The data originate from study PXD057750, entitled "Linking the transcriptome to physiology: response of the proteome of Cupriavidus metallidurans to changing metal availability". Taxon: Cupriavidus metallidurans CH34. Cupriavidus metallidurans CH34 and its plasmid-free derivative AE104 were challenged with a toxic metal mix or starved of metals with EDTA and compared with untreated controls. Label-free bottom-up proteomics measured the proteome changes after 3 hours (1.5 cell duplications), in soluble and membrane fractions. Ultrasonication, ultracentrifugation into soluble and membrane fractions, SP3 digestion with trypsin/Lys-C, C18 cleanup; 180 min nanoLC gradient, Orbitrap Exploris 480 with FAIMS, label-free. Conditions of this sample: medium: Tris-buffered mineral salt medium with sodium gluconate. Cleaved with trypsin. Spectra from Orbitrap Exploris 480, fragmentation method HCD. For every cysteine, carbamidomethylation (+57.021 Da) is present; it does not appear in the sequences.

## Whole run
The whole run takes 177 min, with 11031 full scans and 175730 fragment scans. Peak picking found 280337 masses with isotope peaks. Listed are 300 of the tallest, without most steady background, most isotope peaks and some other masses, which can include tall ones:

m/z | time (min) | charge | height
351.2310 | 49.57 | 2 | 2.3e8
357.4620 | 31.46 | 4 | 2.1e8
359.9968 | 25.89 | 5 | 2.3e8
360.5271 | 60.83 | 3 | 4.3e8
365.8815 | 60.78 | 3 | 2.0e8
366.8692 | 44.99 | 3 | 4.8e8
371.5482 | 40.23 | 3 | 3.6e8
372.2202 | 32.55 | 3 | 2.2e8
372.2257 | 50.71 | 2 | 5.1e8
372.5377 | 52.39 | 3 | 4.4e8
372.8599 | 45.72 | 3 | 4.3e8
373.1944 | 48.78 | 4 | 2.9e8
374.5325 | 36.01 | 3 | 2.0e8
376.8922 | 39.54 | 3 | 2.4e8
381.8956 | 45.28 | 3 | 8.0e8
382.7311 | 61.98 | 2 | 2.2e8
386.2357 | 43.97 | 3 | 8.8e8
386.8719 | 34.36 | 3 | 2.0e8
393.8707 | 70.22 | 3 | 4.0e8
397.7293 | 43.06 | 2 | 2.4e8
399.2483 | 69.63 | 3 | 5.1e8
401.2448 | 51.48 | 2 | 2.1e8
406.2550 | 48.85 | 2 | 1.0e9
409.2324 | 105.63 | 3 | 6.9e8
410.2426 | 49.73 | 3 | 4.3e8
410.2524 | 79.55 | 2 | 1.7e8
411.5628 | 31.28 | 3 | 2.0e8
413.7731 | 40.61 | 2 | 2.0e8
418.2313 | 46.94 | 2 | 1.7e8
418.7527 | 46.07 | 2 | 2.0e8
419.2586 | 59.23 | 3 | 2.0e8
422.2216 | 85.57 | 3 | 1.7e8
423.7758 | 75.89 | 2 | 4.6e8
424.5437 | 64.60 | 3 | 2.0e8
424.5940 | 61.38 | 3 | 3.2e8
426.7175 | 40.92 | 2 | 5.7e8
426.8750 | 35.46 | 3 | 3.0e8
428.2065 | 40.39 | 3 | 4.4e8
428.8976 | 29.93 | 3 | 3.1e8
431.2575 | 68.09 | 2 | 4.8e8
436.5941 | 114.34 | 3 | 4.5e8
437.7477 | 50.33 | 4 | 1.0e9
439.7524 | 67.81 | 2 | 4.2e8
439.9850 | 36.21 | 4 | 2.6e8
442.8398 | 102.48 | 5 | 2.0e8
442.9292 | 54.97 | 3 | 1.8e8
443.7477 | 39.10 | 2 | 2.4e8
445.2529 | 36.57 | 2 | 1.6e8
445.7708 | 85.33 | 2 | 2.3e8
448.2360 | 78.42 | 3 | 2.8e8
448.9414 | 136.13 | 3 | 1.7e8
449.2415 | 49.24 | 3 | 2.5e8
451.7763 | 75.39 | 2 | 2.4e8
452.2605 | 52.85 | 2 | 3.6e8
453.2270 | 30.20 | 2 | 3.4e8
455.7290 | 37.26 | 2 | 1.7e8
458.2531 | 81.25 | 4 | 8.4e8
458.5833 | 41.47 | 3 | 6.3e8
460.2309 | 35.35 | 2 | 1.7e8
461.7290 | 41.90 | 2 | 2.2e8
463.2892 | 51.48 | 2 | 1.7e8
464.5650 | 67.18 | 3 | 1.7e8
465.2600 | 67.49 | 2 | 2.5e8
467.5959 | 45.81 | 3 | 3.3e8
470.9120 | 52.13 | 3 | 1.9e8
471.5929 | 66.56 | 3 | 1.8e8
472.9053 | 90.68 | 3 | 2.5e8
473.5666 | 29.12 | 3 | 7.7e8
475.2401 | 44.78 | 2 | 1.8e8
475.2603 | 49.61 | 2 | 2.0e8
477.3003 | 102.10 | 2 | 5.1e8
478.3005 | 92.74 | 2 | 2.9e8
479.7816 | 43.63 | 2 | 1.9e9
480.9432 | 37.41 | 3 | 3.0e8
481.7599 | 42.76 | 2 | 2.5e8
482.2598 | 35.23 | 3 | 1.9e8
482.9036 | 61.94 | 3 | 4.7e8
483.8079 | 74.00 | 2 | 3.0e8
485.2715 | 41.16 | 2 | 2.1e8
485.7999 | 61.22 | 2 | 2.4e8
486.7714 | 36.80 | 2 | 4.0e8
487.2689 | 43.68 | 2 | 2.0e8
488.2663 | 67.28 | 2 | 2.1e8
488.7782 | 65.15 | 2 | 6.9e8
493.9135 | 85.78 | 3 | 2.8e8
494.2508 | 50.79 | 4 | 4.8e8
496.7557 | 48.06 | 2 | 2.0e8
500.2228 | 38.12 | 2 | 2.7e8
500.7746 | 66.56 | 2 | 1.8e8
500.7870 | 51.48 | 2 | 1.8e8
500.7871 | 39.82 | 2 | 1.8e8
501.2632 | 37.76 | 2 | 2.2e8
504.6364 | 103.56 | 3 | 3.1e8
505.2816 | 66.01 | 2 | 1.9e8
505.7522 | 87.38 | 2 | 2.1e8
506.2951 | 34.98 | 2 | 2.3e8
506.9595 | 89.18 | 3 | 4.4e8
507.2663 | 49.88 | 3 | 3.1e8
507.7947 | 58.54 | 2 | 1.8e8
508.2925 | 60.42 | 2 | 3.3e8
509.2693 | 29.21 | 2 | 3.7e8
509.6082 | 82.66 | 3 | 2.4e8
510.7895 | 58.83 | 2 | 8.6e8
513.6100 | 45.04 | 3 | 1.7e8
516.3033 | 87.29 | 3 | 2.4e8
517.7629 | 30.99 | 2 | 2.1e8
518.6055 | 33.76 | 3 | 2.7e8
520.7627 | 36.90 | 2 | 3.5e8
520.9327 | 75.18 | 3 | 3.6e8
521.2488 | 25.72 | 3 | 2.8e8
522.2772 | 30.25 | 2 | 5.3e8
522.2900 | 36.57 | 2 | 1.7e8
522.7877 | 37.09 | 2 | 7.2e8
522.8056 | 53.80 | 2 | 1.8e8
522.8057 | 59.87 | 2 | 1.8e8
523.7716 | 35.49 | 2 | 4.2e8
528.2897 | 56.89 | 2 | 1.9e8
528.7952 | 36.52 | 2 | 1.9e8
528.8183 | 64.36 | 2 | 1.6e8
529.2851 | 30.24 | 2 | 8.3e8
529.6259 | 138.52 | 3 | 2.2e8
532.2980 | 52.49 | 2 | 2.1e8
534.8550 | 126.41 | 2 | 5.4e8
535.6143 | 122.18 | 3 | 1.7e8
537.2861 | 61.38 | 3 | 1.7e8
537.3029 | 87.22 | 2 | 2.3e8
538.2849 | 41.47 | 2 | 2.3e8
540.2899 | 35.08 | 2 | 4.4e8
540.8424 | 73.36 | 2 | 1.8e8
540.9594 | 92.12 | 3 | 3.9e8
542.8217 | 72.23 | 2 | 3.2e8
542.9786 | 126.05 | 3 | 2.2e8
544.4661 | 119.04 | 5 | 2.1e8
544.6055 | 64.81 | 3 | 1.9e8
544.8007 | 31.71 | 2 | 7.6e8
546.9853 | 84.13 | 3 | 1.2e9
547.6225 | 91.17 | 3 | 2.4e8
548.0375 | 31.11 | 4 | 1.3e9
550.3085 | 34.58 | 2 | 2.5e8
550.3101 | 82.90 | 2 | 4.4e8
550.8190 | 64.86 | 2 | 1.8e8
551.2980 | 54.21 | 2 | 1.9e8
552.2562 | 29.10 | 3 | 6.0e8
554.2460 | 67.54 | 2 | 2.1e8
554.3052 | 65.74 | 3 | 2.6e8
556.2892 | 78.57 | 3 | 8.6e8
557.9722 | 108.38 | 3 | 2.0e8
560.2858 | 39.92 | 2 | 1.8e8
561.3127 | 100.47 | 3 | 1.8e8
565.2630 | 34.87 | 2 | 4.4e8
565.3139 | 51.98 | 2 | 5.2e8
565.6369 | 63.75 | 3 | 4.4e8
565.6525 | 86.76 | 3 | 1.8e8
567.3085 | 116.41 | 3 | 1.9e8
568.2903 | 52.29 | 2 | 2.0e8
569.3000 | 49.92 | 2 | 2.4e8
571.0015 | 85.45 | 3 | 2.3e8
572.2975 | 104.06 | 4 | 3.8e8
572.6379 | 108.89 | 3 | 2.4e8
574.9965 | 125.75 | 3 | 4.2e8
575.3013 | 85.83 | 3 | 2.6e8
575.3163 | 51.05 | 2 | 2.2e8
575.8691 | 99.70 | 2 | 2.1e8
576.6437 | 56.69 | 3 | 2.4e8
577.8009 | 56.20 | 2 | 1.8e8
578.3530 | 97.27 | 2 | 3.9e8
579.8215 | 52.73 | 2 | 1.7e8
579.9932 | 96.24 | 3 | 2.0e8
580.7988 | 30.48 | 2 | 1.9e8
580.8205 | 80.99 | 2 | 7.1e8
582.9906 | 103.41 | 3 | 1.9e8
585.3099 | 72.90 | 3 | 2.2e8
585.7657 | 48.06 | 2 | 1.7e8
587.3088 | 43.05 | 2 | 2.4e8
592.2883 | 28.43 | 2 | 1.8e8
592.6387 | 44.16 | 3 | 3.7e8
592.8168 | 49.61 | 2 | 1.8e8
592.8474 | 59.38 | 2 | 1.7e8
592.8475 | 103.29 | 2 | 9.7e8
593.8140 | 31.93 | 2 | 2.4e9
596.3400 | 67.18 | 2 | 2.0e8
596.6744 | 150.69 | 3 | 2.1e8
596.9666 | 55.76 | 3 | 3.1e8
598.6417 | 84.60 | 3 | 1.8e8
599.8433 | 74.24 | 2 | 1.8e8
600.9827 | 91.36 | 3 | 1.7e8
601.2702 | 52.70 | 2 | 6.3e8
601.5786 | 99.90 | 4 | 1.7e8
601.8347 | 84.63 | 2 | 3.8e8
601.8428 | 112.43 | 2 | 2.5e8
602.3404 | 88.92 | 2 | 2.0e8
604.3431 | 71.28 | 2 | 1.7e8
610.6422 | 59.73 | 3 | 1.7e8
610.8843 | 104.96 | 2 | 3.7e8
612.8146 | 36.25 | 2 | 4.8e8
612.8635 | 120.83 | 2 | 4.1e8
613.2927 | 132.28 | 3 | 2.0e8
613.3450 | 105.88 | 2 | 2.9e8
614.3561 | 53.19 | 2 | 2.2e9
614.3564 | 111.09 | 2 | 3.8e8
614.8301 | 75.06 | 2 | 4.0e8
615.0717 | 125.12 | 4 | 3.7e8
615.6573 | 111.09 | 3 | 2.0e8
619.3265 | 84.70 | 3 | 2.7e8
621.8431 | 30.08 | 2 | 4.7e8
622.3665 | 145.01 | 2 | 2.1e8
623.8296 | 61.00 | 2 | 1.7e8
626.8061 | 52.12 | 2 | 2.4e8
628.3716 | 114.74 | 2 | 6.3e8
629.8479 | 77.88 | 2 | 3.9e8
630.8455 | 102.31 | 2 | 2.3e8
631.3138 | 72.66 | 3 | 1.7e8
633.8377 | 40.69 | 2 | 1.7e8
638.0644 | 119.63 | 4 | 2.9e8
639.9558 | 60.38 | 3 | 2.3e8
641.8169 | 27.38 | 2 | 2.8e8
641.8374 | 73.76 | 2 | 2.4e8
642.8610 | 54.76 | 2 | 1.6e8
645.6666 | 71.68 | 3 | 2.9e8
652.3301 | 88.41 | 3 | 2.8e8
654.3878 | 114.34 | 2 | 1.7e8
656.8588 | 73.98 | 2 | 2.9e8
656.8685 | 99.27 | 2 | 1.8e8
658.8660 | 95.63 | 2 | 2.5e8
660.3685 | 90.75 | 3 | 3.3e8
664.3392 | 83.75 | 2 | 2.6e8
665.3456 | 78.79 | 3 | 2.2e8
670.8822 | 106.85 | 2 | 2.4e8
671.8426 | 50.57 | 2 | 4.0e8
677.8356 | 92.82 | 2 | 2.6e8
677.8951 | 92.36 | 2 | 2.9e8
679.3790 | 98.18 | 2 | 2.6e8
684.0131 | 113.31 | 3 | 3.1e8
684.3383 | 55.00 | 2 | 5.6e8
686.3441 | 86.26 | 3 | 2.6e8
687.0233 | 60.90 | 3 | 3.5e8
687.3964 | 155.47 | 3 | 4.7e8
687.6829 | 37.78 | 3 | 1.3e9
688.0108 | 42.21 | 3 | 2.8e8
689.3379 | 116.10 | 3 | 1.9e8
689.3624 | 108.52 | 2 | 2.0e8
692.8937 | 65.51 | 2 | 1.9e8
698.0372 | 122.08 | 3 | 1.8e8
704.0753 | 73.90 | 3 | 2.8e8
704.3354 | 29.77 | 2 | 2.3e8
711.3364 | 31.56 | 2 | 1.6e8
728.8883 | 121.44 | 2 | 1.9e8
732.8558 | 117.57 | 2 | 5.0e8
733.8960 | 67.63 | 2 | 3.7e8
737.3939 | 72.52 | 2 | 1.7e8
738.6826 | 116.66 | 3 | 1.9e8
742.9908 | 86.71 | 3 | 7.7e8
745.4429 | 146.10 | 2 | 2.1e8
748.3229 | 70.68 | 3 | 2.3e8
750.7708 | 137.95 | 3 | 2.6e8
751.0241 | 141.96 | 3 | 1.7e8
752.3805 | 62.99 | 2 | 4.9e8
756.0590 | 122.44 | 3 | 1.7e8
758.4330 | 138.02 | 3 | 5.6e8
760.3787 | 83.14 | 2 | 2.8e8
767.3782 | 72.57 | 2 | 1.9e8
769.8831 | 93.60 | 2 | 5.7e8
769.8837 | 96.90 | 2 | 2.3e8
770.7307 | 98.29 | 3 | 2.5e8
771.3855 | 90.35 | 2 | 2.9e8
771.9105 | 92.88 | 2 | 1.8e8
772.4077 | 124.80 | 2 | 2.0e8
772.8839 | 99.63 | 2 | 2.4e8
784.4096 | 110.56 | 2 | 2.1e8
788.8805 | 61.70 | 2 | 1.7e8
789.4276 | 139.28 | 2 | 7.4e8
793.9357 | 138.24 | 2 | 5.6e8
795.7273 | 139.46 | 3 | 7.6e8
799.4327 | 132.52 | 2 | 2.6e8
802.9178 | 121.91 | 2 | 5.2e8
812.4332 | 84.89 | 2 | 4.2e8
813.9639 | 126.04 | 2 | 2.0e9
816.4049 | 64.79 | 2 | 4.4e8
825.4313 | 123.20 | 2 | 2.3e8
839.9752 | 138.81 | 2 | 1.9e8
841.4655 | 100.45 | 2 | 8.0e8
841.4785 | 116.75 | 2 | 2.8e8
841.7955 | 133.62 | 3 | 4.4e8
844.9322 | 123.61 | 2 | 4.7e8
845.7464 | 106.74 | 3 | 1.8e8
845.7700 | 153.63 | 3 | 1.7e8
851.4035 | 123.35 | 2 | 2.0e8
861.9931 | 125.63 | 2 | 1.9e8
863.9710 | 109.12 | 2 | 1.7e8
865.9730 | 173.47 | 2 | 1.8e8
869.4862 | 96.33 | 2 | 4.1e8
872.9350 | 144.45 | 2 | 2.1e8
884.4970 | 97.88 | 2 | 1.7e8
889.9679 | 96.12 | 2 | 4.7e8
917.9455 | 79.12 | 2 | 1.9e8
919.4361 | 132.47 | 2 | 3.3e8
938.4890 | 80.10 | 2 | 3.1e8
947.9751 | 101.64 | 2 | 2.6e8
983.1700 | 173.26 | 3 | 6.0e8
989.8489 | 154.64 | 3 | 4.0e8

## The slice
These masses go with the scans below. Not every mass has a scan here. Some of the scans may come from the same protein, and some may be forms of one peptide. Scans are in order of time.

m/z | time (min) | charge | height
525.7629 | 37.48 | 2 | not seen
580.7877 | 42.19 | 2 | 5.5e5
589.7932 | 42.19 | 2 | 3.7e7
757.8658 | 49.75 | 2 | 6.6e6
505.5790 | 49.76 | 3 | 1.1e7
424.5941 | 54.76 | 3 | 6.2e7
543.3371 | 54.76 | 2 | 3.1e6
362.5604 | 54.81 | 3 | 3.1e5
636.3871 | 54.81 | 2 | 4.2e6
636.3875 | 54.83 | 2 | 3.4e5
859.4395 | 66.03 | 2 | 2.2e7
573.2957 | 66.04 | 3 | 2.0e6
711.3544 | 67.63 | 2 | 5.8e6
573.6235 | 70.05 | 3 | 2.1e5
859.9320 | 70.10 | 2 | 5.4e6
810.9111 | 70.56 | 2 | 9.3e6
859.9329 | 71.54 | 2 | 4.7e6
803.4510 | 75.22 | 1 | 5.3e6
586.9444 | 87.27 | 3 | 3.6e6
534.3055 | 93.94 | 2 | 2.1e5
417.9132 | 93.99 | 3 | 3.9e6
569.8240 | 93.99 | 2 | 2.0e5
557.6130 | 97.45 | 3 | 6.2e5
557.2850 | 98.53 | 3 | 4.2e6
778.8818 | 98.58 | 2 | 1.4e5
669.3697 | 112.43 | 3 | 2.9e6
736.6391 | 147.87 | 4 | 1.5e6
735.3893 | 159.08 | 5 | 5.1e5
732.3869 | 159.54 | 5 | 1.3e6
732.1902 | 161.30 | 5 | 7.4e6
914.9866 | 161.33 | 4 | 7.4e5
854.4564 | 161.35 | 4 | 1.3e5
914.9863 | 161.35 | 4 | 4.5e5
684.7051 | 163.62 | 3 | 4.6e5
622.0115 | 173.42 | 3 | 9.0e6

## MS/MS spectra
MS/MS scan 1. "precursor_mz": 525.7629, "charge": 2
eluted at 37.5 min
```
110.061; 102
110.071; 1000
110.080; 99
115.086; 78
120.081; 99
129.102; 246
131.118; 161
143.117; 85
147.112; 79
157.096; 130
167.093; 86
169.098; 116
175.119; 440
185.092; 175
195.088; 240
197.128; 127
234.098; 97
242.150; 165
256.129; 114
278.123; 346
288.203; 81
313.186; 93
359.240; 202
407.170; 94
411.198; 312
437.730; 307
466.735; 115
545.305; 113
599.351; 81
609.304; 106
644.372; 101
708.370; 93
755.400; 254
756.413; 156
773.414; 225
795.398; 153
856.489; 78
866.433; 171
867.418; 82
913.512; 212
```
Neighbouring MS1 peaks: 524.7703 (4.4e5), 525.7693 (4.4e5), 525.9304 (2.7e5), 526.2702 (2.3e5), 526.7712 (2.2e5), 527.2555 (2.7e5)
Interpreted peaks: 120.081 = immonium F, 157.096 = a2, 175.119 = y1, 185.092 = b2, 256.129 = b3, 609.304 = y5, 708.370 = y6, 795.398 = y7, 866.433 = y8
Putative peptide: SPASVETFGR (prob. 0.99)
From: Chorismate synthase (aroC, Q1LPA2)

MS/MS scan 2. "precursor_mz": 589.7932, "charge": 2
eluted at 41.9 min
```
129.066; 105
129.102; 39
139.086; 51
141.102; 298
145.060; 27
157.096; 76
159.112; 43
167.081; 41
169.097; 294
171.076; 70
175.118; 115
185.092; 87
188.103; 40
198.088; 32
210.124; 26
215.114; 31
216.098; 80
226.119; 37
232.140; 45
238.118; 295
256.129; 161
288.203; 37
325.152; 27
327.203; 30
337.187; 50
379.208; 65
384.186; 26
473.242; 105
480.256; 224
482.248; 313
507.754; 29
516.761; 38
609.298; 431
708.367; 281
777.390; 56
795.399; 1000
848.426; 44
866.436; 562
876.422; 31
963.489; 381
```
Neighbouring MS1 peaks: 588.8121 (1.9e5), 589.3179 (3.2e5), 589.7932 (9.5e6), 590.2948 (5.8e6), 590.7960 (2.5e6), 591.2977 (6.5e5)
Against scan 1, the neutral mass is about 128.06 Da heavier. Shared peaks include scan 1's y1, y5, y6, y7 and y8. Moved by the same mass: scan 1's b3 to 384.186 (b5 here).
Interpreted peaks: 129.066 = b2, 141.102 = PA-CO internal, 145.060 = GS internal, 157.096 = SP-CO internal, 167.081 = SP-H2O internal, 169.097 = PA internal, 175.118 = y1, 185.092 = SP internal, 188.103 = a3, 198.088 = b3-H2O, 215.114 = y2-NH3, 216.098 = b3, 232.140 = y2, 238.118 = SPA-H2O internal, 256.129 = SPA internal, 379.208 = y3, 384.186 = b5, 473.242 = y9-H2O^2, 480.256 = y4, 482.248 = y9^2, 516.761 = y10-H2O^2, 609.298 = y5, 708.367 = y6, 777.390 = y7-H2O, 795.399 = y7, 848.426 = y8-H2O, 866.436 = y8, 963.489 = y9
Putative peptide: AGSPASVETFGR (prob. 0.99)
From: Chorismate synthase (aroC, Q1LPA2)

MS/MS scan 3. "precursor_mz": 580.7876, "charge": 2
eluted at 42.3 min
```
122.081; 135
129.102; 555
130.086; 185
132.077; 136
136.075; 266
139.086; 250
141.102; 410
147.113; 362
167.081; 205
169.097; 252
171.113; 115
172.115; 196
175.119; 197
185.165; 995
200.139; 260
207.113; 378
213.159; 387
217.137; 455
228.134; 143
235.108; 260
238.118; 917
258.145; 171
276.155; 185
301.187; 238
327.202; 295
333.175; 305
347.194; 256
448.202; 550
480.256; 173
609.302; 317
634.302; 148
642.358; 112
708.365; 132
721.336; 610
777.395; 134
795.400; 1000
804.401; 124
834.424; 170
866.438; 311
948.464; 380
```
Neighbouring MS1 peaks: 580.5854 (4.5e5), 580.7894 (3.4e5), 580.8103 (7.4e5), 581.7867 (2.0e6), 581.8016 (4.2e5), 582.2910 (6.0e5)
Against scan 2, the neutral mass is about 18.01 Da lighter. Shared peaks include that scan's y1, y4, y5, y6, y7 and y8.
Interpreted peaks: 175.119 = y1, 480.256 = y4, 609.302 = y5, 708.365 = y6, 777.395 = y7-H2O, 795.400 = y7, 866.438 = y8
Putative peptide: AGS[Dehydrated]PASVETFGR (prob. 0.85)
From: Chorismate synthase (aroC, Q1LPA2)

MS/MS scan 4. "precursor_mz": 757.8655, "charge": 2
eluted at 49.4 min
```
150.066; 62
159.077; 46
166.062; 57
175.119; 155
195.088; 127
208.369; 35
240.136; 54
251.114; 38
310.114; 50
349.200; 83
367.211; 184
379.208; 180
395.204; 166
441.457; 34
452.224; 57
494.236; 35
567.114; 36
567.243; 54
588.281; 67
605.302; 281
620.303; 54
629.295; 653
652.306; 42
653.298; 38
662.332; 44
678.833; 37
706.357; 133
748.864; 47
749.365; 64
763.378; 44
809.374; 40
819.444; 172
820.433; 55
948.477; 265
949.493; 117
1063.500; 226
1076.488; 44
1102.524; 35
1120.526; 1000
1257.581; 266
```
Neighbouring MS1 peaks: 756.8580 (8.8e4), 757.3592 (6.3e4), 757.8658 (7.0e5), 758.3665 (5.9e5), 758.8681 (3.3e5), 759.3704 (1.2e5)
Interpreted peaks: 159.077 = b2, 175.119 = y1, 195.088 = HG internal, 240.136 = b3-H2O, 310.114 = HGD internal, 367.211 = a4, 379.208 = y3, 395.204 = b4, 452.224 = b5, 567.243 = b6, 588.281 = y5-NH3, 605.302 = y5, 629.295 = y11^2, 678.833 = y12^2, 706.357 = y6, 748.864 = precursor-H2O^2, 749.365 = precursor-H2O^2 isotope, 809.374 = b8, 819.444 = y7, 948.477 = y8, 1063.500 = y9, 1102.524 = y10-H2O, 1120.526 = y10, 1257.581 = y11
Putative peptide: GTVHGDELTPEGFR (prob. 0.99)
From: Chorismate synthase (aroC, Q1LPA2)

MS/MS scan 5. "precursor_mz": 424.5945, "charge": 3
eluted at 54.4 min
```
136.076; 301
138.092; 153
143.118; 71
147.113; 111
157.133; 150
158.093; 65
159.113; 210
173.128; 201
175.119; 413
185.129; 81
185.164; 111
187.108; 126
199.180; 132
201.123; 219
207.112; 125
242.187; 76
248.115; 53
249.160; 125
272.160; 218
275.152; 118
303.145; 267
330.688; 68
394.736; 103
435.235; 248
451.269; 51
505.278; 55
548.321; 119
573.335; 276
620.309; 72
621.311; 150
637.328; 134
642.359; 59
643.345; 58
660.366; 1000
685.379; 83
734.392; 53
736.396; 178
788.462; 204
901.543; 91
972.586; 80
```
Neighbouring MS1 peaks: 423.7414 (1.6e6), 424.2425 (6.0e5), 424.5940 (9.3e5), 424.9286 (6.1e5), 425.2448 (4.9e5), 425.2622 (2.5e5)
Interpreted peaks: 158.093 = y1-NH3, 159.113 = a2, 175.119 = y1, 187.108 = b2, 272.160 = SLA internal, 330.688 = y6^2, 394.736 = y7^2, 451.269 = y8^2, 642.359 = y6-H2O, 643.345 = y6-NH3, 660.366 = y6, 788.462 = y7, 901.543 = y8, 972.586 = y9
Putative peptide: VSLAIKPTSSIR (prob. 0.99)
From: Chorismate synthase (aroC, Q1LPA2)

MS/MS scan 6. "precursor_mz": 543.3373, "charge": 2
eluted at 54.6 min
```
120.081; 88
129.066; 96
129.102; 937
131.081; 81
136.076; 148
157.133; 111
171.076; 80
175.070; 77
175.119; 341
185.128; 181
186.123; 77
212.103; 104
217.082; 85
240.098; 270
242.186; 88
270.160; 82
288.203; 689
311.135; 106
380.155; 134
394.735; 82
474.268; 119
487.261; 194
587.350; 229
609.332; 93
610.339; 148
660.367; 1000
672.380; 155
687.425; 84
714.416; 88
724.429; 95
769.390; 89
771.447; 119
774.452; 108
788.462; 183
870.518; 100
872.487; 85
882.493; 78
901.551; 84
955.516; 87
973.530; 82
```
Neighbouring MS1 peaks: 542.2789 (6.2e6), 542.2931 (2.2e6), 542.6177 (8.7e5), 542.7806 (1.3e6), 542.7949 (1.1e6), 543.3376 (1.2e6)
Relative to scan 5, the neutral mass is about 186.10 Da lighter. The two peak together, so the shorter may have broken off the longer in the ion source. Recurring here: that scan's y1, y6, y7, y7^2 and y8.
Interpreted peaks: 157.133 = a2, 175.119 = y1, 185.128 = b2, 288.203 = y2, 394.735 = y7^2, 660.367 = y6, 788.462 = y7, 901.551 = y8
Putative peptide: LAIKPTSSIR (prob. 0.99)
From: Chorismate synthase (aroC, Q1LPA2)

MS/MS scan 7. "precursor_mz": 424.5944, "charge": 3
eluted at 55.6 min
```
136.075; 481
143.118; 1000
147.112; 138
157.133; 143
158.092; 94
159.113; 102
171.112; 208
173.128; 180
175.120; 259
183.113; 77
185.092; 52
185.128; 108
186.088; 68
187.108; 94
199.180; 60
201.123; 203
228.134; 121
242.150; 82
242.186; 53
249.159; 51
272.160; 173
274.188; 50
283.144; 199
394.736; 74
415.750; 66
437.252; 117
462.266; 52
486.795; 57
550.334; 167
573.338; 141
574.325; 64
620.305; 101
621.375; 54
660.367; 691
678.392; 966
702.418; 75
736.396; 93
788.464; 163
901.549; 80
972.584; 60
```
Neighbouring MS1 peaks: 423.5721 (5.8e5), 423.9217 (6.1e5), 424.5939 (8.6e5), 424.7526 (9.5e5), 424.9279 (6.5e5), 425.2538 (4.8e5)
Same precursor as scan 5. Shared peaks include that scan's b2, y1, y6, y7, y7^2, y8 and y9.
Interpreted peaks: 158.092 = y1-NH3, 159.113 = a2, 175.120 = y1, 187.108 = b2, 272.160 = SLA internal, 394.736 = y7^2, 462.266 = y4, 486.795 = y9^2, 660.367 = y6, 788.464 = y7, 901.549 = y8, 972.584 = y9
Putative peptide: VSLAIKPTSSIR (prob. 0.99)
From: Chorismate synthase (aroC, Q1LPA2)

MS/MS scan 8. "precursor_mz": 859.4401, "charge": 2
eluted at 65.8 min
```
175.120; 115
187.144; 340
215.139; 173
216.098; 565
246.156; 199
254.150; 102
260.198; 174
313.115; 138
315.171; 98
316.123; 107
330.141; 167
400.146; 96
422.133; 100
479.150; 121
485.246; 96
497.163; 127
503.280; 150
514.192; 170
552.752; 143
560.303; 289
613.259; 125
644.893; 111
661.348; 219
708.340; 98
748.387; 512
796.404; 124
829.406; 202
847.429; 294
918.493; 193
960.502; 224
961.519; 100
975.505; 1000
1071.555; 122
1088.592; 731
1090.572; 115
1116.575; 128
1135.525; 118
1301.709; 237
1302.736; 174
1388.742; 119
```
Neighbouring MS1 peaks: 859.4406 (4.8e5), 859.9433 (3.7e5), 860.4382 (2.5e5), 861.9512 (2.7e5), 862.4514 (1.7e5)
Interpreted peaks: 216.098 = b2, 260.198 = y2, 313.115 = b3-NH3, 316.123 = NNS internal, 330.141 = b3, 400.146 = b4-NH3, 503.280 = y4, 514.192 = b6-NH3, 560.303 = y5, 613.259 = b7-NH3, 661.348 = y6, 748.387 = y7, 918.493 = y9, 975.505 = y10, 1071.555 = y11-NH3, 1088.592 = y11, 1301.709 = y14, 1388.742 = y15
Putative peptide: TNNSGGVLGGISTGQDIK (prob. 0.99)
From: Chorismate synthase (aroC, Q1LPA2)

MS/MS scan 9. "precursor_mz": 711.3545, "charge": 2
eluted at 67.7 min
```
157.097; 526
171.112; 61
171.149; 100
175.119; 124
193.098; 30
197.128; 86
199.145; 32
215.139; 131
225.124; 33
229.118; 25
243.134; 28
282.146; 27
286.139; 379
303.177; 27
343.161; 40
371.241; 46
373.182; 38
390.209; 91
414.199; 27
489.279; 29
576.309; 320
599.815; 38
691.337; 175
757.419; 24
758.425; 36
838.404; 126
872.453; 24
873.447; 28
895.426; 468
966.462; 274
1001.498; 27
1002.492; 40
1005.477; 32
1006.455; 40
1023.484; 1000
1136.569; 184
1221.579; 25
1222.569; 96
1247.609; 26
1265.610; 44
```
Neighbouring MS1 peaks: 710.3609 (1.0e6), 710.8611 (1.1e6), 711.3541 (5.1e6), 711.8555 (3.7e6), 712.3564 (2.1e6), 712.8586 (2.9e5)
Interpreted peaks: 157.097 = b2, 171.112 = IG internal, 175.119 = y1, 215.139 = EI-CO internal, 225.124 = EI-H2O internal, 229.118 = VE internal, 243.134 = EI internal, 286.139 = b3, 303.177 = y2, 373.182 = y3-NH3, 390.209 = y3, 489.279 = y4, 576.309 = y5, 691.337 = y6, 838.404 = y7, 895.426 = y8, 966.462 = y9, 1005.477 = y10-H2O, 1006.455 = y10-NH3, 1023.484 = y10, 1136.569 = y11, 1265.610 = y12
Putative peptide: GVEIGAGFDSVSQR (prob. 0.99)
From: Chorismate synthase (aroC, Q1LPA2)

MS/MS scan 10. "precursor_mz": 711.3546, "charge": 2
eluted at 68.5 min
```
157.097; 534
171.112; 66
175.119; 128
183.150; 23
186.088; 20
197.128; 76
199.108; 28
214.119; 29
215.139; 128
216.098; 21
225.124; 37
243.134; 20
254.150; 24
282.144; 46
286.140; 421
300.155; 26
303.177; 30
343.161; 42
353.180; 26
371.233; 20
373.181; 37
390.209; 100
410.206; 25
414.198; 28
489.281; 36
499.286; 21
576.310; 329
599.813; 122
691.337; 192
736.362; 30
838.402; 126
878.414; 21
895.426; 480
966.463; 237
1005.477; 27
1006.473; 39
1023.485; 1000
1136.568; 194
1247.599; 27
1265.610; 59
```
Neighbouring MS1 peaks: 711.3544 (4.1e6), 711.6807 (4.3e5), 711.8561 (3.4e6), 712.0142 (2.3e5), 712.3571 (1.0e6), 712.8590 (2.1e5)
Same precursor as scan 9. Recurring here: that scan's y5, y6, y7, y8, y9, y10, y11 and y12.
Interpreted peaks: 157.097 = b2, 171.112 = IG internal, 175.119 = y1, 186.088 = GAG internal, 215.139 = EI-CO internal, 216.098 = SQ internal, 225.124 = EI-H2O internal, 243.134 = EI internal, 282.144 = EIG-H2O internal, 286.140 = b3, 300.155 = EIG internal, 303.177 = y2, 373.181 = y3-NH3, 390.209 = y3, 489.281 = y4, 576.310 = y5, 691.337 = y6, 838.402 = y7, 895.426 = y8, 966.463 = y9, 1005.477 = y10-H2O, 1023.485 = y10, 1136.568 = y11, 1247.599 = b13, 1265.610 = y12
Putative peptide: GVEIGAGFDSVSQR (prob. 0.99)
From: Chorismate synthase (aroC, Q1LPA2)

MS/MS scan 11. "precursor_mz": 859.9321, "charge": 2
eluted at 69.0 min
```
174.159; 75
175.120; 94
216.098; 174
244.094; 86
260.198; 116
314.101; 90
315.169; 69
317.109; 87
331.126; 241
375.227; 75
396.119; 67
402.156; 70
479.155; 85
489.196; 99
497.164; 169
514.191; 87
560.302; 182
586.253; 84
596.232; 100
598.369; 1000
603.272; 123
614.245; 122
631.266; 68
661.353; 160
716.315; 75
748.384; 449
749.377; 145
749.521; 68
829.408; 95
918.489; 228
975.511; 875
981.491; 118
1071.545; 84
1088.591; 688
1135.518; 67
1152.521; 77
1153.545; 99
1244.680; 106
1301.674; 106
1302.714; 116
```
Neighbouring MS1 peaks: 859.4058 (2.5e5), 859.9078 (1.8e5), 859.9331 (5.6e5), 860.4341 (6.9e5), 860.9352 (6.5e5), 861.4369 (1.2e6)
Against scan 8, the neutral mass is about 0.98 Da heavier. The peaks in common include that scan's b2, y2, y5, y6, y7, y9, y10 and y11. Shifted by that mass: scan 8's b3 to 331.126.
Interpreted peaks: 216.098 = b2, 244.094 = QD internal, 260.198 = y2, 314.101 = b3-NH3, 315.169 = GGIS internal, 317.109 = NN[Deamidated]S internal, 331.126 = b3, 375.227 = y3, 514.191 = b6-H2O, 560.302 = y5, 603.272 = a7, 614.245 = b7-NH3, 631.266 = b7, 661.353 = y6, 748.384 = y7, 918.489 = y9, 975.511 = y10, 1088.591 = y11, 1244.680 = y13
Putative peptide: TNN[Deamidated]SGGVLGGISTGQDIK (prob. 0.95)
From: Chorismate synthase (aroC, Q1LPA2)

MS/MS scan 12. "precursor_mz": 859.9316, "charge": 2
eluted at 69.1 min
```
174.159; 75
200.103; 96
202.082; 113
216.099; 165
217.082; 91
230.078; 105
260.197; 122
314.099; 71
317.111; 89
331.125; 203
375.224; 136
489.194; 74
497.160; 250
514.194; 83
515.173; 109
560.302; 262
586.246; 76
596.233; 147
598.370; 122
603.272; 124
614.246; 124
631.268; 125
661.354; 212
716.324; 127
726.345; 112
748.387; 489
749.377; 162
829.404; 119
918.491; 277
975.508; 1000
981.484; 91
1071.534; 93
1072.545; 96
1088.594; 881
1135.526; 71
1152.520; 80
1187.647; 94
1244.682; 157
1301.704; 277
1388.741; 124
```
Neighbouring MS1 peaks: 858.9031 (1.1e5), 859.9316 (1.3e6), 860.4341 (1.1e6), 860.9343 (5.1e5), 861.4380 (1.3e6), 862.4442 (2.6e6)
Same precursor as scan 11 and at about the same time. A modification may sit on another residue here, which would move the fragments between the two sites. Shared peaks include that scan's y3, y5, y6, y7, y9, y10, y11 and y13.
Interpreted peaks: 202.082 = NS internal, 217.082 = b2, 230.078 = N[Deamidated]N internal, 260.197 = y2, 314.099 = b3-NH3, 317.111 = N[Deamidated]NS internal, 331.125 = b3, 375.224 = y3, 514.194 = b6-H2O, 515.173 = b6-NH3, 560.302 = y5, 603.272 = a7, 614.246 = b7-NH3, 631.268 = b7, 661.354 = y6, 726.345 = b8-H2O, 748.387 = y7, 918.491 = y9, 975.508 = y10, 1088.594 = y11, 1244.682 = y13, 1301.704 = y14, 1388.741 = y15
Putative peptide: TN[Deamidated]NSGGVLGGISTGQDIK (prob. 0.50); TNN[Deamidated]SGGVLGGISTGQDIK (prob. 0.45)
The site of the modification is ambiguous.
From: Chorismate synthase (aroC, Q1LPA2)

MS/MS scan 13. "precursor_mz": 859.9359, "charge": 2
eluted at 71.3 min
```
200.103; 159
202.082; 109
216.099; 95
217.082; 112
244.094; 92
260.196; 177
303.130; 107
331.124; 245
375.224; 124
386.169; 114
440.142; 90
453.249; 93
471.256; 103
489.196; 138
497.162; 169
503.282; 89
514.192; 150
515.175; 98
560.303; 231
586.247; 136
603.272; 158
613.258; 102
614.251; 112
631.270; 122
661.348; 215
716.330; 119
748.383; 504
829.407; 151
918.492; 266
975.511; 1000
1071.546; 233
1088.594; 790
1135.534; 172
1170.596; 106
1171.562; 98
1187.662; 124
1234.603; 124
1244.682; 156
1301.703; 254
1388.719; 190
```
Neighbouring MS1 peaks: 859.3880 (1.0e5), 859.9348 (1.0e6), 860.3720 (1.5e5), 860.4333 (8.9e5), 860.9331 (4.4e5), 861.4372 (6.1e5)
The same precursor as scan 11, but 2 min later. A modification may sit on another residue here, which would move the fragments between the two sites. Recurring here: that scan's y3, y5, y6, y7, y9, y10, y11 and y13.
Interpreted peaks: 202.082 = NS internal, 216.099 = QD-CO internal, 217.082 = b2, 244.094 = QD internal, 260.196 = y2, 303.130 = a3, 331.124 = b3, 375.224 = y3, 503.282 = y4, 514.192 = b6-H2O, 515.175 = b6-NH3, 560.303 = y5, 603.272 = a7, 613.258 = b7-H2O, 631.270 = b7, 661.348 = y6, 748.383 = y7, 918.492 = y9, 975.511 = y10, 1088.594 = y11, 1187.662 = y12, 1244.682 = y13, 1301.703 = y14
Putative peptide: TN[Deamidated]NSGGVLGGISTGQDIK (prob. 0.60); TNN[Deamidated]SGGVLGGISTGQDIK (prob. 0.25)
The site of the modification is ambiguous.
From: Chorismate synthase (aroC, Q1LPA2)

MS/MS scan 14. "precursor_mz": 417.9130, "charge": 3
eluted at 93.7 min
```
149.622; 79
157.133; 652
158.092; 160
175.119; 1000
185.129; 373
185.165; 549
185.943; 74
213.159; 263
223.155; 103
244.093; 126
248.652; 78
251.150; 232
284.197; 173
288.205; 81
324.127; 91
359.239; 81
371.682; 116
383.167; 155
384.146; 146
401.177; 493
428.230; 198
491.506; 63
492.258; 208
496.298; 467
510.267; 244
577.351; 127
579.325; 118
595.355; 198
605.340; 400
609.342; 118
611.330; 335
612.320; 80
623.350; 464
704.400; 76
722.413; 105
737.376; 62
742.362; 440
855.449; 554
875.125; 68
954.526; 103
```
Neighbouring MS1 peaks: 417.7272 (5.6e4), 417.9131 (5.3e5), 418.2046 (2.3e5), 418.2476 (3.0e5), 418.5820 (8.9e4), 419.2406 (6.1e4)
Interpreted peaks: 157.133 = a2, 158.092 = y1-NH3, 175.119 = y1, 185.129 = b2, 185.165 = LV-CO internal, 213.159 = LV internal, 248.652 = y4^2, 284.197 = ALV internal, 288.205 = y2, 324.127 = DHA internal, 359.239 = y3, 371.682 = y6^2, 428.230 = y7^2, 496.298 = y4, 611.330 = y5, 742.362 = y6, 855.449 = y7, 954.526 = y8
Putative peptide: LALVLMDHALR (prob. 0.99)
From: Chorismate synthase (aroC, Q1LPA2)

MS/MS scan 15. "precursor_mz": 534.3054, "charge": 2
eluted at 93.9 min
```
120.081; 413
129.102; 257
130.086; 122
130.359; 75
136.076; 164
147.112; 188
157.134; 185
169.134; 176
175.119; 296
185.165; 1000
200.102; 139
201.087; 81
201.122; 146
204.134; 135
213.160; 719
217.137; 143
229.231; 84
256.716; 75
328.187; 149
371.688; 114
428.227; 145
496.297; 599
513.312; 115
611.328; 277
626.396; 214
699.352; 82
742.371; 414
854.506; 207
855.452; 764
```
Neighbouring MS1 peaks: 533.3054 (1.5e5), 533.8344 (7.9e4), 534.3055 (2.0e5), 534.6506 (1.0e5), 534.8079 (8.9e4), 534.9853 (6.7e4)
Relative to scan 14, this peptide measures about 184.12 Da lighter. The peaks in common include scan 14's y1, y4, y5, y6, y6^2, y7 and y7^2.
Interpreted peaks: 175.119 = y1, 185.165 = a2, 213.160 = b2, 371.688 = y6^2, 428.227 = y7^2, 496.297 = y4, 611.328 = y5, 742.371 = y6, 855.452 = y7
Putative peptide: LVLMDHALR (prob. 0.99)
From: Chorismate synthase (aroC, Q1LPA2)

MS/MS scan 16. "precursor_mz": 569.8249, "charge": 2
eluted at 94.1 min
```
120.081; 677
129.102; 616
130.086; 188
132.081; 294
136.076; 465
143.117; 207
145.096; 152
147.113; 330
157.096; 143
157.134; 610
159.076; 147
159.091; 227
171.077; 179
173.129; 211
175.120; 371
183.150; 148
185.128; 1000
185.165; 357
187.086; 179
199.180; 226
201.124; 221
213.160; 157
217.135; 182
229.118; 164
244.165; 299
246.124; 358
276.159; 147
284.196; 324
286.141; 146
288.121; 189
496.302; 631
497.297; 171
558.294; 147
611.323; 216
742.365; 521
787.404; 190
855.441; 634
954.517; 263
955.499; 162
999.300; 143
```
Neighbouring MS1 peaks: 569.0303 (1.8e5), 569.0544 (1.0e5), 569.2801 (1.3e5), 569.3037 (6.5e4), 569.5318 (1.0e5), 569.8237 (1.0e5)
Relative to scan 15, this peptide measures about 71.04 Da heavier. Shared peaks include scan 15's y1, y4, y5, y6 and y7. Shifted by that mass: that scan's b2 to 284.196 (b3 here).
Interpreted peaks: 157.134 = a2, 175.120 = y1, 185.128 = b2, 284.196 = b3, 496.302 = y4, 611.323 = y5, 742.365 = y6, 855.441 = y7, 954.517 = y8
Putative peptide: ALVLMDHALR (prob. 0.99)
From: Chorismate synthase (aroC, Q1LPA2)

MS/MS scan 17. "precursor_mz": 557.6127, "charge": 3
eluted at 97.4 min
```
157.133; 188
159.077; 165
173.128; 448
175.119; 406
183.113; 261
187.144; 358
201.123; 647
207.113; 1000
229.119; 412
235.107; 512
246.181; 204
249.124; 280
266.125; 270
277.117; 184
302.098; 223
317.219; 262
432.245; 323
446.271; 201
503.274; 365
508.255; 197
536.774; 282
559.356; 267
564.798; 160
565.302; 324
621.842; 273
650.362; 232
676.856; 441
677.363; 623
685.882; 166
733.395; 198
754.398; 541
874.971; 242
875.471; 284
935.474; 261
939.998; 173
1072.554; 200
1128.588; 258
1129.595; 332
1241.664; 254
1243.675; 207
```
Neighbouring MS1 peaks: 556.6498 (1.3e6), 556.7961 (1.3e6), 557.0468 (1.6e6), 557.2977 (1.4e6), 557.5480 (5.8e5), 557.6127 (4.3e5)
Interpreted peaks: 201.123 = a2, 229.119 = b2, 246.181 = y2, 302.098 = DAD internal, 317.219 = y3, 432.245 = y4, 536.774 = y10^2, 733.395 = y7, 935.474 = y9
Putative peptide: LDADIAHAMMGIN[Deamidated]AVK (prob. 0.90)
From: Chorismate synthase (aroC, Q1LPA2)

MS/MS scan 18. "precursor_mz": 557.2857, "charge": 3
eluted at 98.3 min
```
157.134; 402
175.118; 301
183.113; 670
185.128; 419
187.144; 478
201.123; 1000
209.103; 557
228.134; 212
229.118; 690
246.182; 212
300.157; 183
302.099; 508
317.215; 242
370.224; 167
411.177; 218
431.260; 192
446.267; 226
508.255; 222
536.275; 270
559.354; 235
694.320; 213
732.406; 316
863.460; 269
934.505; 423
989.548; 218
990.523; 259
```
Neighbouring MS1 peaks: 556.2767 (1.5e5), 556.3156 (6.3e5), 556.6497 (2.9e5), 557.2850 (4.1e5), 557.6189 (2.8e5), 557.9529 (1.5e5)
Compared with scan 17, the neutral mass is about 0.98 Da lighter. The peaks in common include scan 17's b2, y2 and y3. Shifted by that mass, divided by the ion's charge: that scan's y4 to 431.260, y7 to 732.406, y10^2 to 536.275.
Interpreted peaks: 201.123 = a2, 229.118 = b2, 246.182 = y2, 300.157 = b3, 302.099 = DAD internal, 317.215 = y3, 431.260 = y4, 536.275 = y10^2, 732.406 = y7, 863.460 = y8
Putative peptide: LDADIAHAMMGINAVK (prob. 0.99)
From: Chorismate synthase (aroC, Q1LPA2)

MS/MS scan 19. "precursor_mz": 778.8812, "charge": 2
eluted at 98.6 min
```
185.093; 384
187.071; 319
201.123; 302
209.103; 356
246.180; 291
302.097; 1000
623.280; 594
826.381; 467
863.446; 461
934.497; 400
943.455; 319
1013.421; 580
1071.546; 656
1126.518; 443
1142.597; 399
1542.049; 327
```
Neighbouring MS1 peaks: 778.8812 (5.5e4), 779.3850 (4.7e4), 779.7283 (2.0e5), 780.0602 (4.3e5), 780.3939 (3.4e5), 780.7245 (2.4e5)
Relative to scan 18, this peptide measures about 113.09 Da lighter. The peaks in common include scan 18's y2 and y8. Shifted by that mass: that scan's b3 to 187.071 (b2 here).
Interpreted peaks: 187.071 = b2, 209.103 = AH internal, 246.180 = y2, 302.097 = b3, 623.280 = b6, 863.446 = y8, 934.497 = y9, 1013.421 = b10, 1071.546 = y10, 1126.518 = b11, 1142.597 = y11
Putative peptide: DADIAHAMMGINAVK (prob. 0.99)
From: Chorismate synthase (aroC, Q1LPA2)

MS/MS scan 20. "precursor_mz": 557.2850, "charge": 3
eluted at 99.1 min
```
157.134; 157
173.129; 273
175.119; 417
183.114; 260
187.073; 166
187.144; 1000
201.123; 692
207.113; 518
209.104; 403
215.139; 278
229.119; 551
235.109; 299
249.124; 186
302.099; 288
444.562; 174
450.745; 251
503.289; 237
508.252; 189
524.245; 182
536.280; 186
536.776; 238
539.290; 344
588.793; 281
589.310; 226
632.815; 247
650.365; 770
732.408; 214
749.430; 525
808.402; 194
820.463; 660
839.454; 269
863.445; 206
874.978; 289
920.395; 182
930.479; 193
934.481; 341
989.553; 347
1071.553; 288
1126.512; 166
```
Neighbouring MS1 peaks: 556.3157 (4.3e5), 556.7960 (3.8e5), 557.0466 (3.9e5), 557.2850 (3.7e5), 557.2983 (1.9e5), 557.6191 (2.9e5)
Same precursor as scan 18. Shared peaks include scan 18's b2, y7, y8 and y10^2.
Interpreted peaks: 201.123 = a2, 229.119 = b2, 302.099 = DAD internal, 536.280 = y10^2, 536.776 = y10^2 isotope, 732.408 = y7, 863.445 = y8, 934.481 = y9, 1071.553 = y10, 1126.512 = b11
Putative peptide: LDADIAHAMMGINAVK (prob. 0.90)
From: Chorismate synthase (aroC, Q1LPA2)

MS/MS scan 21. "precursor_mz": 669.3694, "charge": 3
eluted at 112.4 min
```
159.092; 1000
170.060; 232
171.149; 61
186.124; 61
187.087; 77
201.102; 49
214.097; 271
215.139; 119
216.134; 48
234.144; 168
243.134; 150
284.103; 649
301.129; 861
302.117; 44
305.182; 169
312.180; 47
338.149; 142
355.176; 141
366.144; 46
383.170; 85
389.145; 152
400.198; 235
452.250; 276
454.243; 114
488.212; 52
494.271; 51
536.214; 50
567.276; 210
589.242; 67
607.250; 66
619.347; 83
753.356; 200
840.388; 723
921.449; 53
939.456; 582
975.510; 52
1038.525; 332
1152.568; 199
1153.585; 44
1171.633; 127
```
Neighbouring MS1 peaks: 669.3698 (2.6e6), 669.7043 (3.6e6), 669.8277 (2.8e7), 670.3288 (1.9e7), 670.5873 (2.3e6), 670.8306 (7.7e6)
Interpreted peaks: 215.139 = a2, 243.134 = b2, 619.347 = y5, 975.510 = y9, 1171.633 = y11
Putative peptide: IEVVASHVPVGLGEPLFDK (prob. 0.60)
From: Chorismate synthase (aroC, Q1LPA2), if the peptide is right

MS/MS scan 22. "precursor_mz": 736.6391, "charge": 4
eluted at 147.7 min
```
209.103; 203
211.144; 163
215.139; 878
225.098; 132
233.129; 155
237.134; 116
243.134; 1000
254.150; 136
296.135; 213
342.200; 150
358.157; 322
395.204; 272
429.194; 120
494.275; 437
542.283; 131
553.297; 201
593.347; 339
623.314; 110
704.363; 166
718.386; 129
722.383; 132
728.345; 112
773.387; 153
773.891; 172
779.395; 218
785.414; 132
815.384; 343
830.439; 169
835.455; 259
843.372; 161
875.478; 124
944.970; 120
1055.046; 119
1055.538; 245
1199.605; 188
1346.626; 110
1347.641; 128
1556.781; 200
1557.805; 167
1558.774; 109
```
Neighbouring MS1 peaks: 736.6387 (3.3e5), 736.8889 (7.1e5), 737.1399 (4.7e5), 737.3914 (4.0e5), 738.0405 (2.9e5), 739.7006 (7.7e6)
Interpreted peaks: 209.103 = AH internal, 211.144 = PL internal, 215.139 = a2, 225.098 = SH internal, 237.134 = HV internal, 243.134 = b2, 254.150 = PVG internal, 296.135 = ASH internal, 342.200 = b3, 358.157 = y3, 395.204 = VASH internal, 429.194 = y4, 542.283 = y5, 718.386 = b7-H2O, 728.345 = y7, 835.455 = b8, 843.372 = y8, 1055.046 = y20^2, 1055.538 = y20^2 isotope, 1346.626 = y12, 1347.641 = y12 isotope, 1556.781 = y14
Putative peptide: IEVVASHVPVGLGEPLFDKLDADIAHAM (prob. 0.90)
From: Chorismate synthase (aroC, Q1LPA2)

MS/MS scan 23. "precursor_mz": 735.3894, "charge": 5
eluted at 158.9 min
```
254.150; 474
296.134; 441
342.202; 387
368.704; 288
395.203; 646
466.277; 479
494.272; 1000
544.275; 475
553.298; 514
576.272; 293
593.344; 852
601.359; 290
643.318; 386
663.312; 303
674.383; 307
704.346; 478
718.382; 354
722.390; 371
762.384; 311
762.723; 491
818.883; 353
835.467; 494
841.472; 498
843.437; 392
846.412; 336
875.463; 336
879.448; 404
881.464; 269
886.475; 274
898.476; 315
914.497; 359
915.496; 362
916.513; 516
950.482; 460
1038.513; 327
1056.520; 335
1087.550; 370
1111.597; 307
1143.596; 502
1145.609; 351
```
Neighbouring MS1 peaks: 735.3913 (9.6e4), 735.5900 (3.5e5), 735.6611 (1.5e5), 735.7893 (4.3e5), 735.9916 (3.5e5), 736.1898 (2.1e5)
Compared with scan 22, the neutral mass is about 729.38 Da heavier. Recurring here: that scan's b3 and b8. Moved by the same mass: that scan's y3 to 1087.550 (y10 here).
Interpreted peaks: 254.150 = PVG internal, 296.134 = ASH internal, 342.202 = b3, 368.704 = b7^2, 395.203 = VASH internal, 544.275 = y10^2, 553.298 = PVGLGE internal, 601.359 = y6, 718.382 = b7-H2O, 762.723 = y21^3, 835.467 = b8, 843.437 = y16^2, 879.448 = y8, 881.464 = y25^3, 898.476 = y17-H2O^2, 914.497 = b9-H2O, 915.496 = b9-H2O isotope, 950.482 = y9, 1038.513 = y19^2, 1087.550 = y10, 1143.596 = y21^2
Putative peptide: IEVVASHVPVGLGEPLFDKLDADIAHAMM[Oxidation]GINAVK (prob. 0.60); IEVVASHVPVGLGEPLFDKLDADIAHAM[Oxidation]MGINAVK (prob. 0.25)
The site of the modification is ambiguous.
From: Chorismate synthase (aroC, Q1LPA2)

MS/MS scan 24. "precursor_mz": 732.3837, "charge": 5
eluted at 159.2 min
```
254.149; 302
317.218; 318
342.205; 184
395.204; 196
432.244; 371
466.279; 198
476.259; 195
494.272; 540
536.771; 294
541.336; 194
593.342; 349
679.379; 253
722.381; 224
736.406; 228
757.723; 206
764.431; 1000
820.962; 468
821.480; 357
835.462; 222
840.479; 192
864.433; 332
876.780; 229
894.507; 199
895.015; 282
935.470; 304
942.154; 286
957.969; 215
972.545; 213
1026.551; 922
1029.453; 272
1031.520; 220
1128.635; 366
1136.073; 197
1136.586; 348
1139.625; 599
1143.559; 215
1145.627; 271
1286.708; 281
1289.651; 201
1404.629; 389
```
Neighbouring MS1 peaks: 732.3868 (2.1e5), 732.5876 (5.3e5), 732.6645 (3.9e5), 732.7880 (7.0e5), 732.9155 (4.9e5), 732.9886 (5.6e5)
Compared with scan 17, this peptide measures about 1987.07 Da heavier. The peaks in common include scan 17's y3, y4, y9 and y10^2.
Interpreted peaks: 254.149 = PVG internal, 317.218 = y3, 342.205 = b3, 395.204 = VASH internal, 432.244 = y4, 536.771 = y10^2, 736.406 = b7, 757.723 = y21^3, 835.462 = b8, 864.433 = y8, 935.470 = y9, 1136.073 = y21^2, 1143.559 = y11
Putative peptide: IEVVASHVPVGLGEPLFDKLDADIAHAMMGIN[Deamidated]AVK (prob. 0.85)
From: Chorismate synthase (aroC, Q1LPA2)

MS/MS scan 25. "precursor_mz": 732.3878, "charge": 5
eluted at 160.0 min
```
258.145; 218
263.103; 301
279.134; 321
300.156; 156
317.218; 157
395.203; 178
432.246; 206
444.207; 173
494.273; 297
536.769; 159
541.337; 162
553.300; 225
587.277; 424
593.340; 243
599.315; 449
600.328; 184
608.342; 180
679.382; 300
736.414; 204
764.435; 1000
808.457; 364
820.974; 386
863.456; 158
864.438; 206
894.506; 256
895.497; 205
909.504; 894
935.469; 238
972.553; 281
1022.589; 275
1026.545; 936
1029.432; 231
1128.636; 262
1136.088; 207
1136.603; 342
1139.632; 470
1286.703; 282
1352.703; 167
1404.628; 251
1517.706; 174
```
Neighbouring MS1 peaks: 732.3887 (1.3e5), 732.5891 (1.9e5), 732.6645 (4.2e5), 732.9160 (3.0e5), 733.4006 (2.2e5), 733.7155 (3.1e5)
The same precursor as scan 24. Shared peaks include that scan's y3, y4, y8, y9, y10^2 and y21^2.
Interpreted peaks: 317.218 = y3, 432.246 = y4, 536.769 = y10^2, 864.438 = y8, 935.469 = y9, 1136.088 = y21^2
Putative peptide: IEVVASHVPVGLGEPLFDKLDADIAHAMMGIN[Deamidated]AVK (prob. 0.55)
From: Chorismate synthase (aroC, Q1LPA2), if the peptide is right

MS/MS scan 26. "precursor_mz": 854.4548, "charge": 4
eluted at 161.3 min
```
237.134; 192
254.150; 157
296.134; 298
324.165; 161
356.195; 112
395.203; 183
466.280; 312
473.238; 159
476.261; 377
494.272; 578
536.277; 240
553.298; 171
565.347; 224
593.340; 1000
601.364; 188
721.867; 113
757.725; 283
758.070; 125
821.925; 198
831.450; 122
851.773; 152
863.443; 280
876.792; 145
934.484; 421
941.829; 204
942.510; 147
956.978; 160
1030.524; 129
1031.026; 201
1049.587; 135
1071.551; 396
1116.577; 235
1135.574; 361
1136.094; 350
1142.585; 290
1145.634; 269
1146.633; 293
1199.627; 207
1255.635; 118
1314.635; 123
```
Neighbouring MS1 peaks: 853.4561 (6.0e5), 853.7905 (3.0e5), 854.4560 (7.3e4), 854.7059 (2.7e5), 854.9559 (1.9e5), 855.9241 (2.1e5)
Against scan 20, the neutral mass is about 1744.96 Da heavier. Recurring here: scan 20's y8, y9, y10 and y10^2.
Interpreted peaks: 237.134 = HV internal, 254.150 = PVG internal, 296.134 = ASH internal, 324.165 = SHV internal, 356.195 = GINA internal, 395.203 = VASH internal, 466.280 = a5, 473.238 = PLFD internal, 476.261 = b5-H2O, 494.272 = b5, 536.277 = y10^2, 553.298 = PVGLGE internal, 565.347 = a6, 593.340 = b6, 601.364 = y6, 863.443 = y8, 934.484 = y9, 956.978 = y18^2, 1030.524 = y19^2, 1031.026 = y19^2 isotope, 1071.551 = y10, 1135.574 = y21^2, 1142.585 = y11, 1145.634 = b12, 1146.633 = b12 isotope
Putative peptide: VVASHVPVGLGEPLFDKLDADIAHAMMGINAVK (prob. 0.90)
From: Chorismate synthase (aroC, Q1LPA2)

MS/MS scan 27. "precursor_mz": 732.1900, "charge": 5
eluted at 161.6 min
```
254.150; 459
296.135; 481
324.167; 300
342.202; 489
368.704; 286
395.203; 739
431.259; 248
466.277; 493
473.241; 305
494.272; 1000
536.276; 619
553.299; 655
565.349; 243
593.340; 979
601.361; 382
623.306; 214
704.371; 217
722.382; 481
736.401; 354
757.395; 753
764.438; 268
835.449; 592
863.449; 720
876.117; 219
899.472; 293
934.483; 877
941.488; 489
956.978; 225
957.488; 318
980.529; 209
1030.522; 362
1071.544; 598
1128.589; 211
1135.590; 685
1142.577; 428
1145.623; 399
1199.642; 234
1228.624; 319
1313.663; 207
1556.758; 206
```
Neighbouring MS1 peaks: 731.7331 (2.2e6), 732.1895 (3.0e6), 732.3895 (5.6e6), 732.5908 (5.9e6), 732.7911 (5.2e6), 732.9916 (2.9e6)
Compared with scan 24, the neutral mass is about 0.97 Da lighter. Recurring here: scan 24's b3 and b7. Shifted by that mass, divided by the ion's charge: that scan's y8 to 863.449, y9 to 934.483, y10^2 to 536.276, y11 to 1142.577, y21^2 to 1135.590.
Interpreted peaks: 254.150 = PVG internal, 296.135 = ASH internal, 324.167 = SHV internal, 342.202 = b3, 368.704 = b7^2, 395.203 = VASH internal, 431.259 = y4, 473.241 = PLFD internal, 536.276 = y10^2, 553.299 = PVGLGE internal, 601.361 = y6, 736.401 = b7, 757.395 = y21^3, 863.449 = y8, 876.117 = y25^3, 899.472 = y17^2, 934.483 = y9, 941.488 = y27^3, 956.978 = y18^2, 1030.522 = y19^2, 1071.544 = y10, 1135.590 = y21^2, 1142.577 = y11, 1228.624 = y23^2, 1313.663 = y25^2, 1556.758 = y15
Putative peptide: IEVVASHVPVGLGEPLFDKLDADIAHAMMGINAVK (prob. 0.90)
From: Chorismate synthase (aroC, Q1LPA2)

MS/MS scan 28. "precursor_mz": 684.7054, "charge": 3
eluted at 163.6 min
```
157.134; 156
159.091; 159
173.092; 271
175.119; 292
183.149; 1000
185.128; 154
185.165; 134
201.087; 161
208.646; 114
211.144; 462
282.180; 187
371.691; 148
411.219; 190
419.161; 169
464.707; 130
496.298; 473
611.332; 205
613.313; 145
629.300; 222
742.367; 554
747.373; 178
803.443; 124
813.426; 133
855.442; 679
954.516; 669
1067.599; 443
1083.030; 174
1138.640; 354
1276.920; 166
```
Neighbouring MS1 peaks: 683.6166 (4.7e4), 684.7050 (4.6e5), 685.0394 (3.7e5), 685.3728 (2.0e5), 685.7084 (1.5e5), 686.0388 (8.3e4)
Against scan 14, this peptide measures about 800.38 Da heavier. Shared peaks include scan 14's y1, y4, y5, y6, y6^2, y7 and y8.
Interpreted peaks: 157.134 = IA-CO internal, 173.092 = b2, 175.119 = y1, 183.149 = PI-CO internal, 185.128 = IA internal, 201.087 = AE internal, 211.144 = PI internal, 282.180 = PIA internal, 371.691 = y6^2, 419.161 = AEAM[Oxidation] internal, 496.298 = y4, 611.332 = y5, 629.300 = PIAEAM[Oxidation] internal, 742.367 = y6, 855.442 = y7, 954.516 = y8, 1067.599 = y9, 1138.640 = y10
Putative peptide: ATPIAEAM[Oxidation]LALVLMDHALR (prob. 0.99)
From: Chorismate synthase (aroC, Q1LPA2)

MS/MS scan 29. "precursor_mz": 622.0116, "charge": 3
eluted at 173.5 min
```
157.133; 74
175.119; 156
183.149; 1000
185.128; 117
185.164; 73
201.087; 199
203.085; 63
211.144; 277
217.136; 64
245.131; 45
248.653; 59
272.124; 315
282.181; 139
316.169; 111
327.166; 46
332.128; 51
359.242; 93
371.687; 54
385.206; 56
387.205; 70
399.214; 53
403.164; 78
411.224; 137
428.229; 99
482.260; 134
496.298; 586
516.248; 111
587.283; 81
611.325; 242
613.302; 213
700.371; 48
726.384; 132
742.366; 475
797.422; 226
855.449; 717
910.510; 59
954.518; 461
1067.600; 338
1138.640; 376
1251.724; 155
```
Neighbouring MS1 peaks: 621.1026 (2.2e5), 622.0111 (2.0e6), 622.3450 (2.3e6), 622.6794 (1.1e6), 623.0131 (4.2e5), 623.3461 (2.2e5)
Compared with scan 14, the neutral mass is about 612.30 Da heavier. Recurring here: that scan's y4, y4^2, y5, y6, y6^2, y7, y7^2 and y8. Shifted by that mass: scan 14's b2 to 797.422 (b8 here).
Interpreted peaks: 157.133 = IA-CO internal, 175.119 = y1, 183.149 = a2, 185.128 = IA internal, 201.087 = AE internal, 203.085 = AM internal, 211.144 = b2, 217.136 = ML-CO internal, 245.131 = ML internal, 248.653 = y4^2, 272.124 = AEA internal, 282.181 = b3, 316.169 = AML internal, 332.128 = EAM internal, 359.242 = y3, 371.687 = y6^2, 385.206 = IAEA internal, 387.205 = AMLA internal, 403.164 = AEAM internal, 411.224 = b4, 428.229 = y7^2, 482.260 = b5, 496.298 = y4, 611.325 = y5, 613.302 = b6, 726.384 = b7, 742.366 = y6, 797.422 = b8, 855.449 = y7, 910.510 = b9, 954.518 = y8, 1067.600 = y9, 1138.640 = y10, 1251.724 = y11
Putative peptide: PIAEAMLALVLMDHALR (prob. 0.99)
From: Chorismate synthase (aroC, Q1LPA2)

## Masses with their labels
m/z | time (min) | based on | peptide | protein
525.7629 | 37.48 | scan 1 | SPASVETFGR | aroC
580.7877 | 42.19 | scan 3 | AGS[Dehydrated]PASVETFGR | aroC
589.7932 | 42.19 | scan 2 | AGSPASVETFGR | aroC
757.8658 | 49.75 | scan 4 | GTVHGDELTPEGFR | aroC
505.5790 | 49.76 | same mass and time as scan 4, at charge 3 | GTVHGDELTPEGFR | aroC
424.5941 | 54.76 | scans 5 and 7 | VSLAIKPTSSIR | aroC
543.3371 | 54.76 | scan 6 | LAIKPTSSIR | aroC
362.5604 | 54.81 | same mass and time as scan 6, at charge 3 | LAIKPTSSIR | aroC
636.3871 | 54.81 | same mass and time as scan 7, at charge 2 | VSLAIKPTSSIR | aroC
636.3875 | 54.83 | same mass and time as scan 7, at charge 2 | VSLAIKPTSSIR | aroC
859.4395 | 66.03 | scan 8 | TNNSGGVLGGISTGQDIK | aroC
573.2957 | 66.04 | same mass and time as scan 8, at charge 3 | TNNSGGVLGGISTGQDIK | aroC
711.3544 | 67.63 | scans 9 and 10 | GVEIGAGFDSVSQR | aroC
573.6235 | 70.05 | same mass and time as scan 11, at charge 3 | TNN[Deamidated]SGGVLGGISTGQDIK | aroC
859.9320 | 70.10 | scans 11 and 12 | TNN[Deamidated]SGGVLGGISTGQDIK | aroC
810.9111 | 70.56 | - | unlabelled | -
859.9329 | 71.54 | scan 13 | TN[Deamidated]NSGGVLGGISTGQDIK (site uncertain) | aroC
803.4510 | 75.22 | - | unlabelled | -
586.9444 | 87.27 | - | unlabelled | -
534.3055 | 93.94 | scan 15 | LVLMDHALR | aroC
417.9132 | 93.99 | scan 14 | LALVLMDHALR | aroC
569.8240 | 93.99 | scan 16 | ALVLMDHALR | aroC
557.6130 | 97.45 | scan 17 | LDADIAHAMMGIN[Deamidated]AVK | aroC
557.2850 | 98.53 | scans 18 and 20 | LDADIAHAMMGINAVK | aroC
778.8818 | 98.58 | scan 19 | DADIAHAMMGINAVK | aroC
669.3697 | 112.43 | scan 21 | IEVVASHVPVGLGEPLFDK (uncertain) | aroC, if the peptide is right
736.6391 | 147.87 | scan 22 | IEVVASHVPVGLGEPLFDKLDADIAHAM | aroC
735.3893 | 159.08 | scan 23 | IEVVASHVPVGLGEPLFDKLDADIAHAMM[Oxidation]GINAVK (site uncertain) | aroC
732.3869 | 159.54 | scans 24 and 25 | IEVVASHVPVGLGEPLFDKLDADIAHAMMGIN[Deamidated]AVK | aroC
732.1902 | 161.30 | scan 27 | IEVVASHVPVGLGEPLFDKLDADIAHAMMGINAVK | aroC
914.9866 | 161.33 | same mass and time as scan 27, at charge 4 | IEVVASHVPVGLGEPLFDKLDADIAHAMMGINAVK | aroC
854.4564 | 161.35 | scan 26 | VVASHVPVGLGEPLFDKLDADIAHAMMGINAVK | aroC
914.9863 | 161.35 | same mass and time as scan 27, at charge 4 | IEVVASHVPVGLGEPLFDKLDADIAHAMMGINAVK | aroC
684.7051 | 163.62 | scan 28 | ATPIAEAM[Oxidation]LALVLMDHALR | aroC
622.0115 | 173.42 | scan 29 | PIAEAMLALVLMDHALR | aroC

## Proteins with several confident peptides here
- Scans 1, 2, 3, 4, 5, 6, 7, 8, 9, 10, 11, 12, 13, 14, 15, 16, 17, 18, 19, 20, 22, 23, 24, 26, 27, 28 and 29: 17 peptides of Chorismate synthase (aroC, Q1LPA2). These scans cover residues 207-299, 308-319 and 328-346 of its 369 residues. Scans 21 and 25 may belong here too.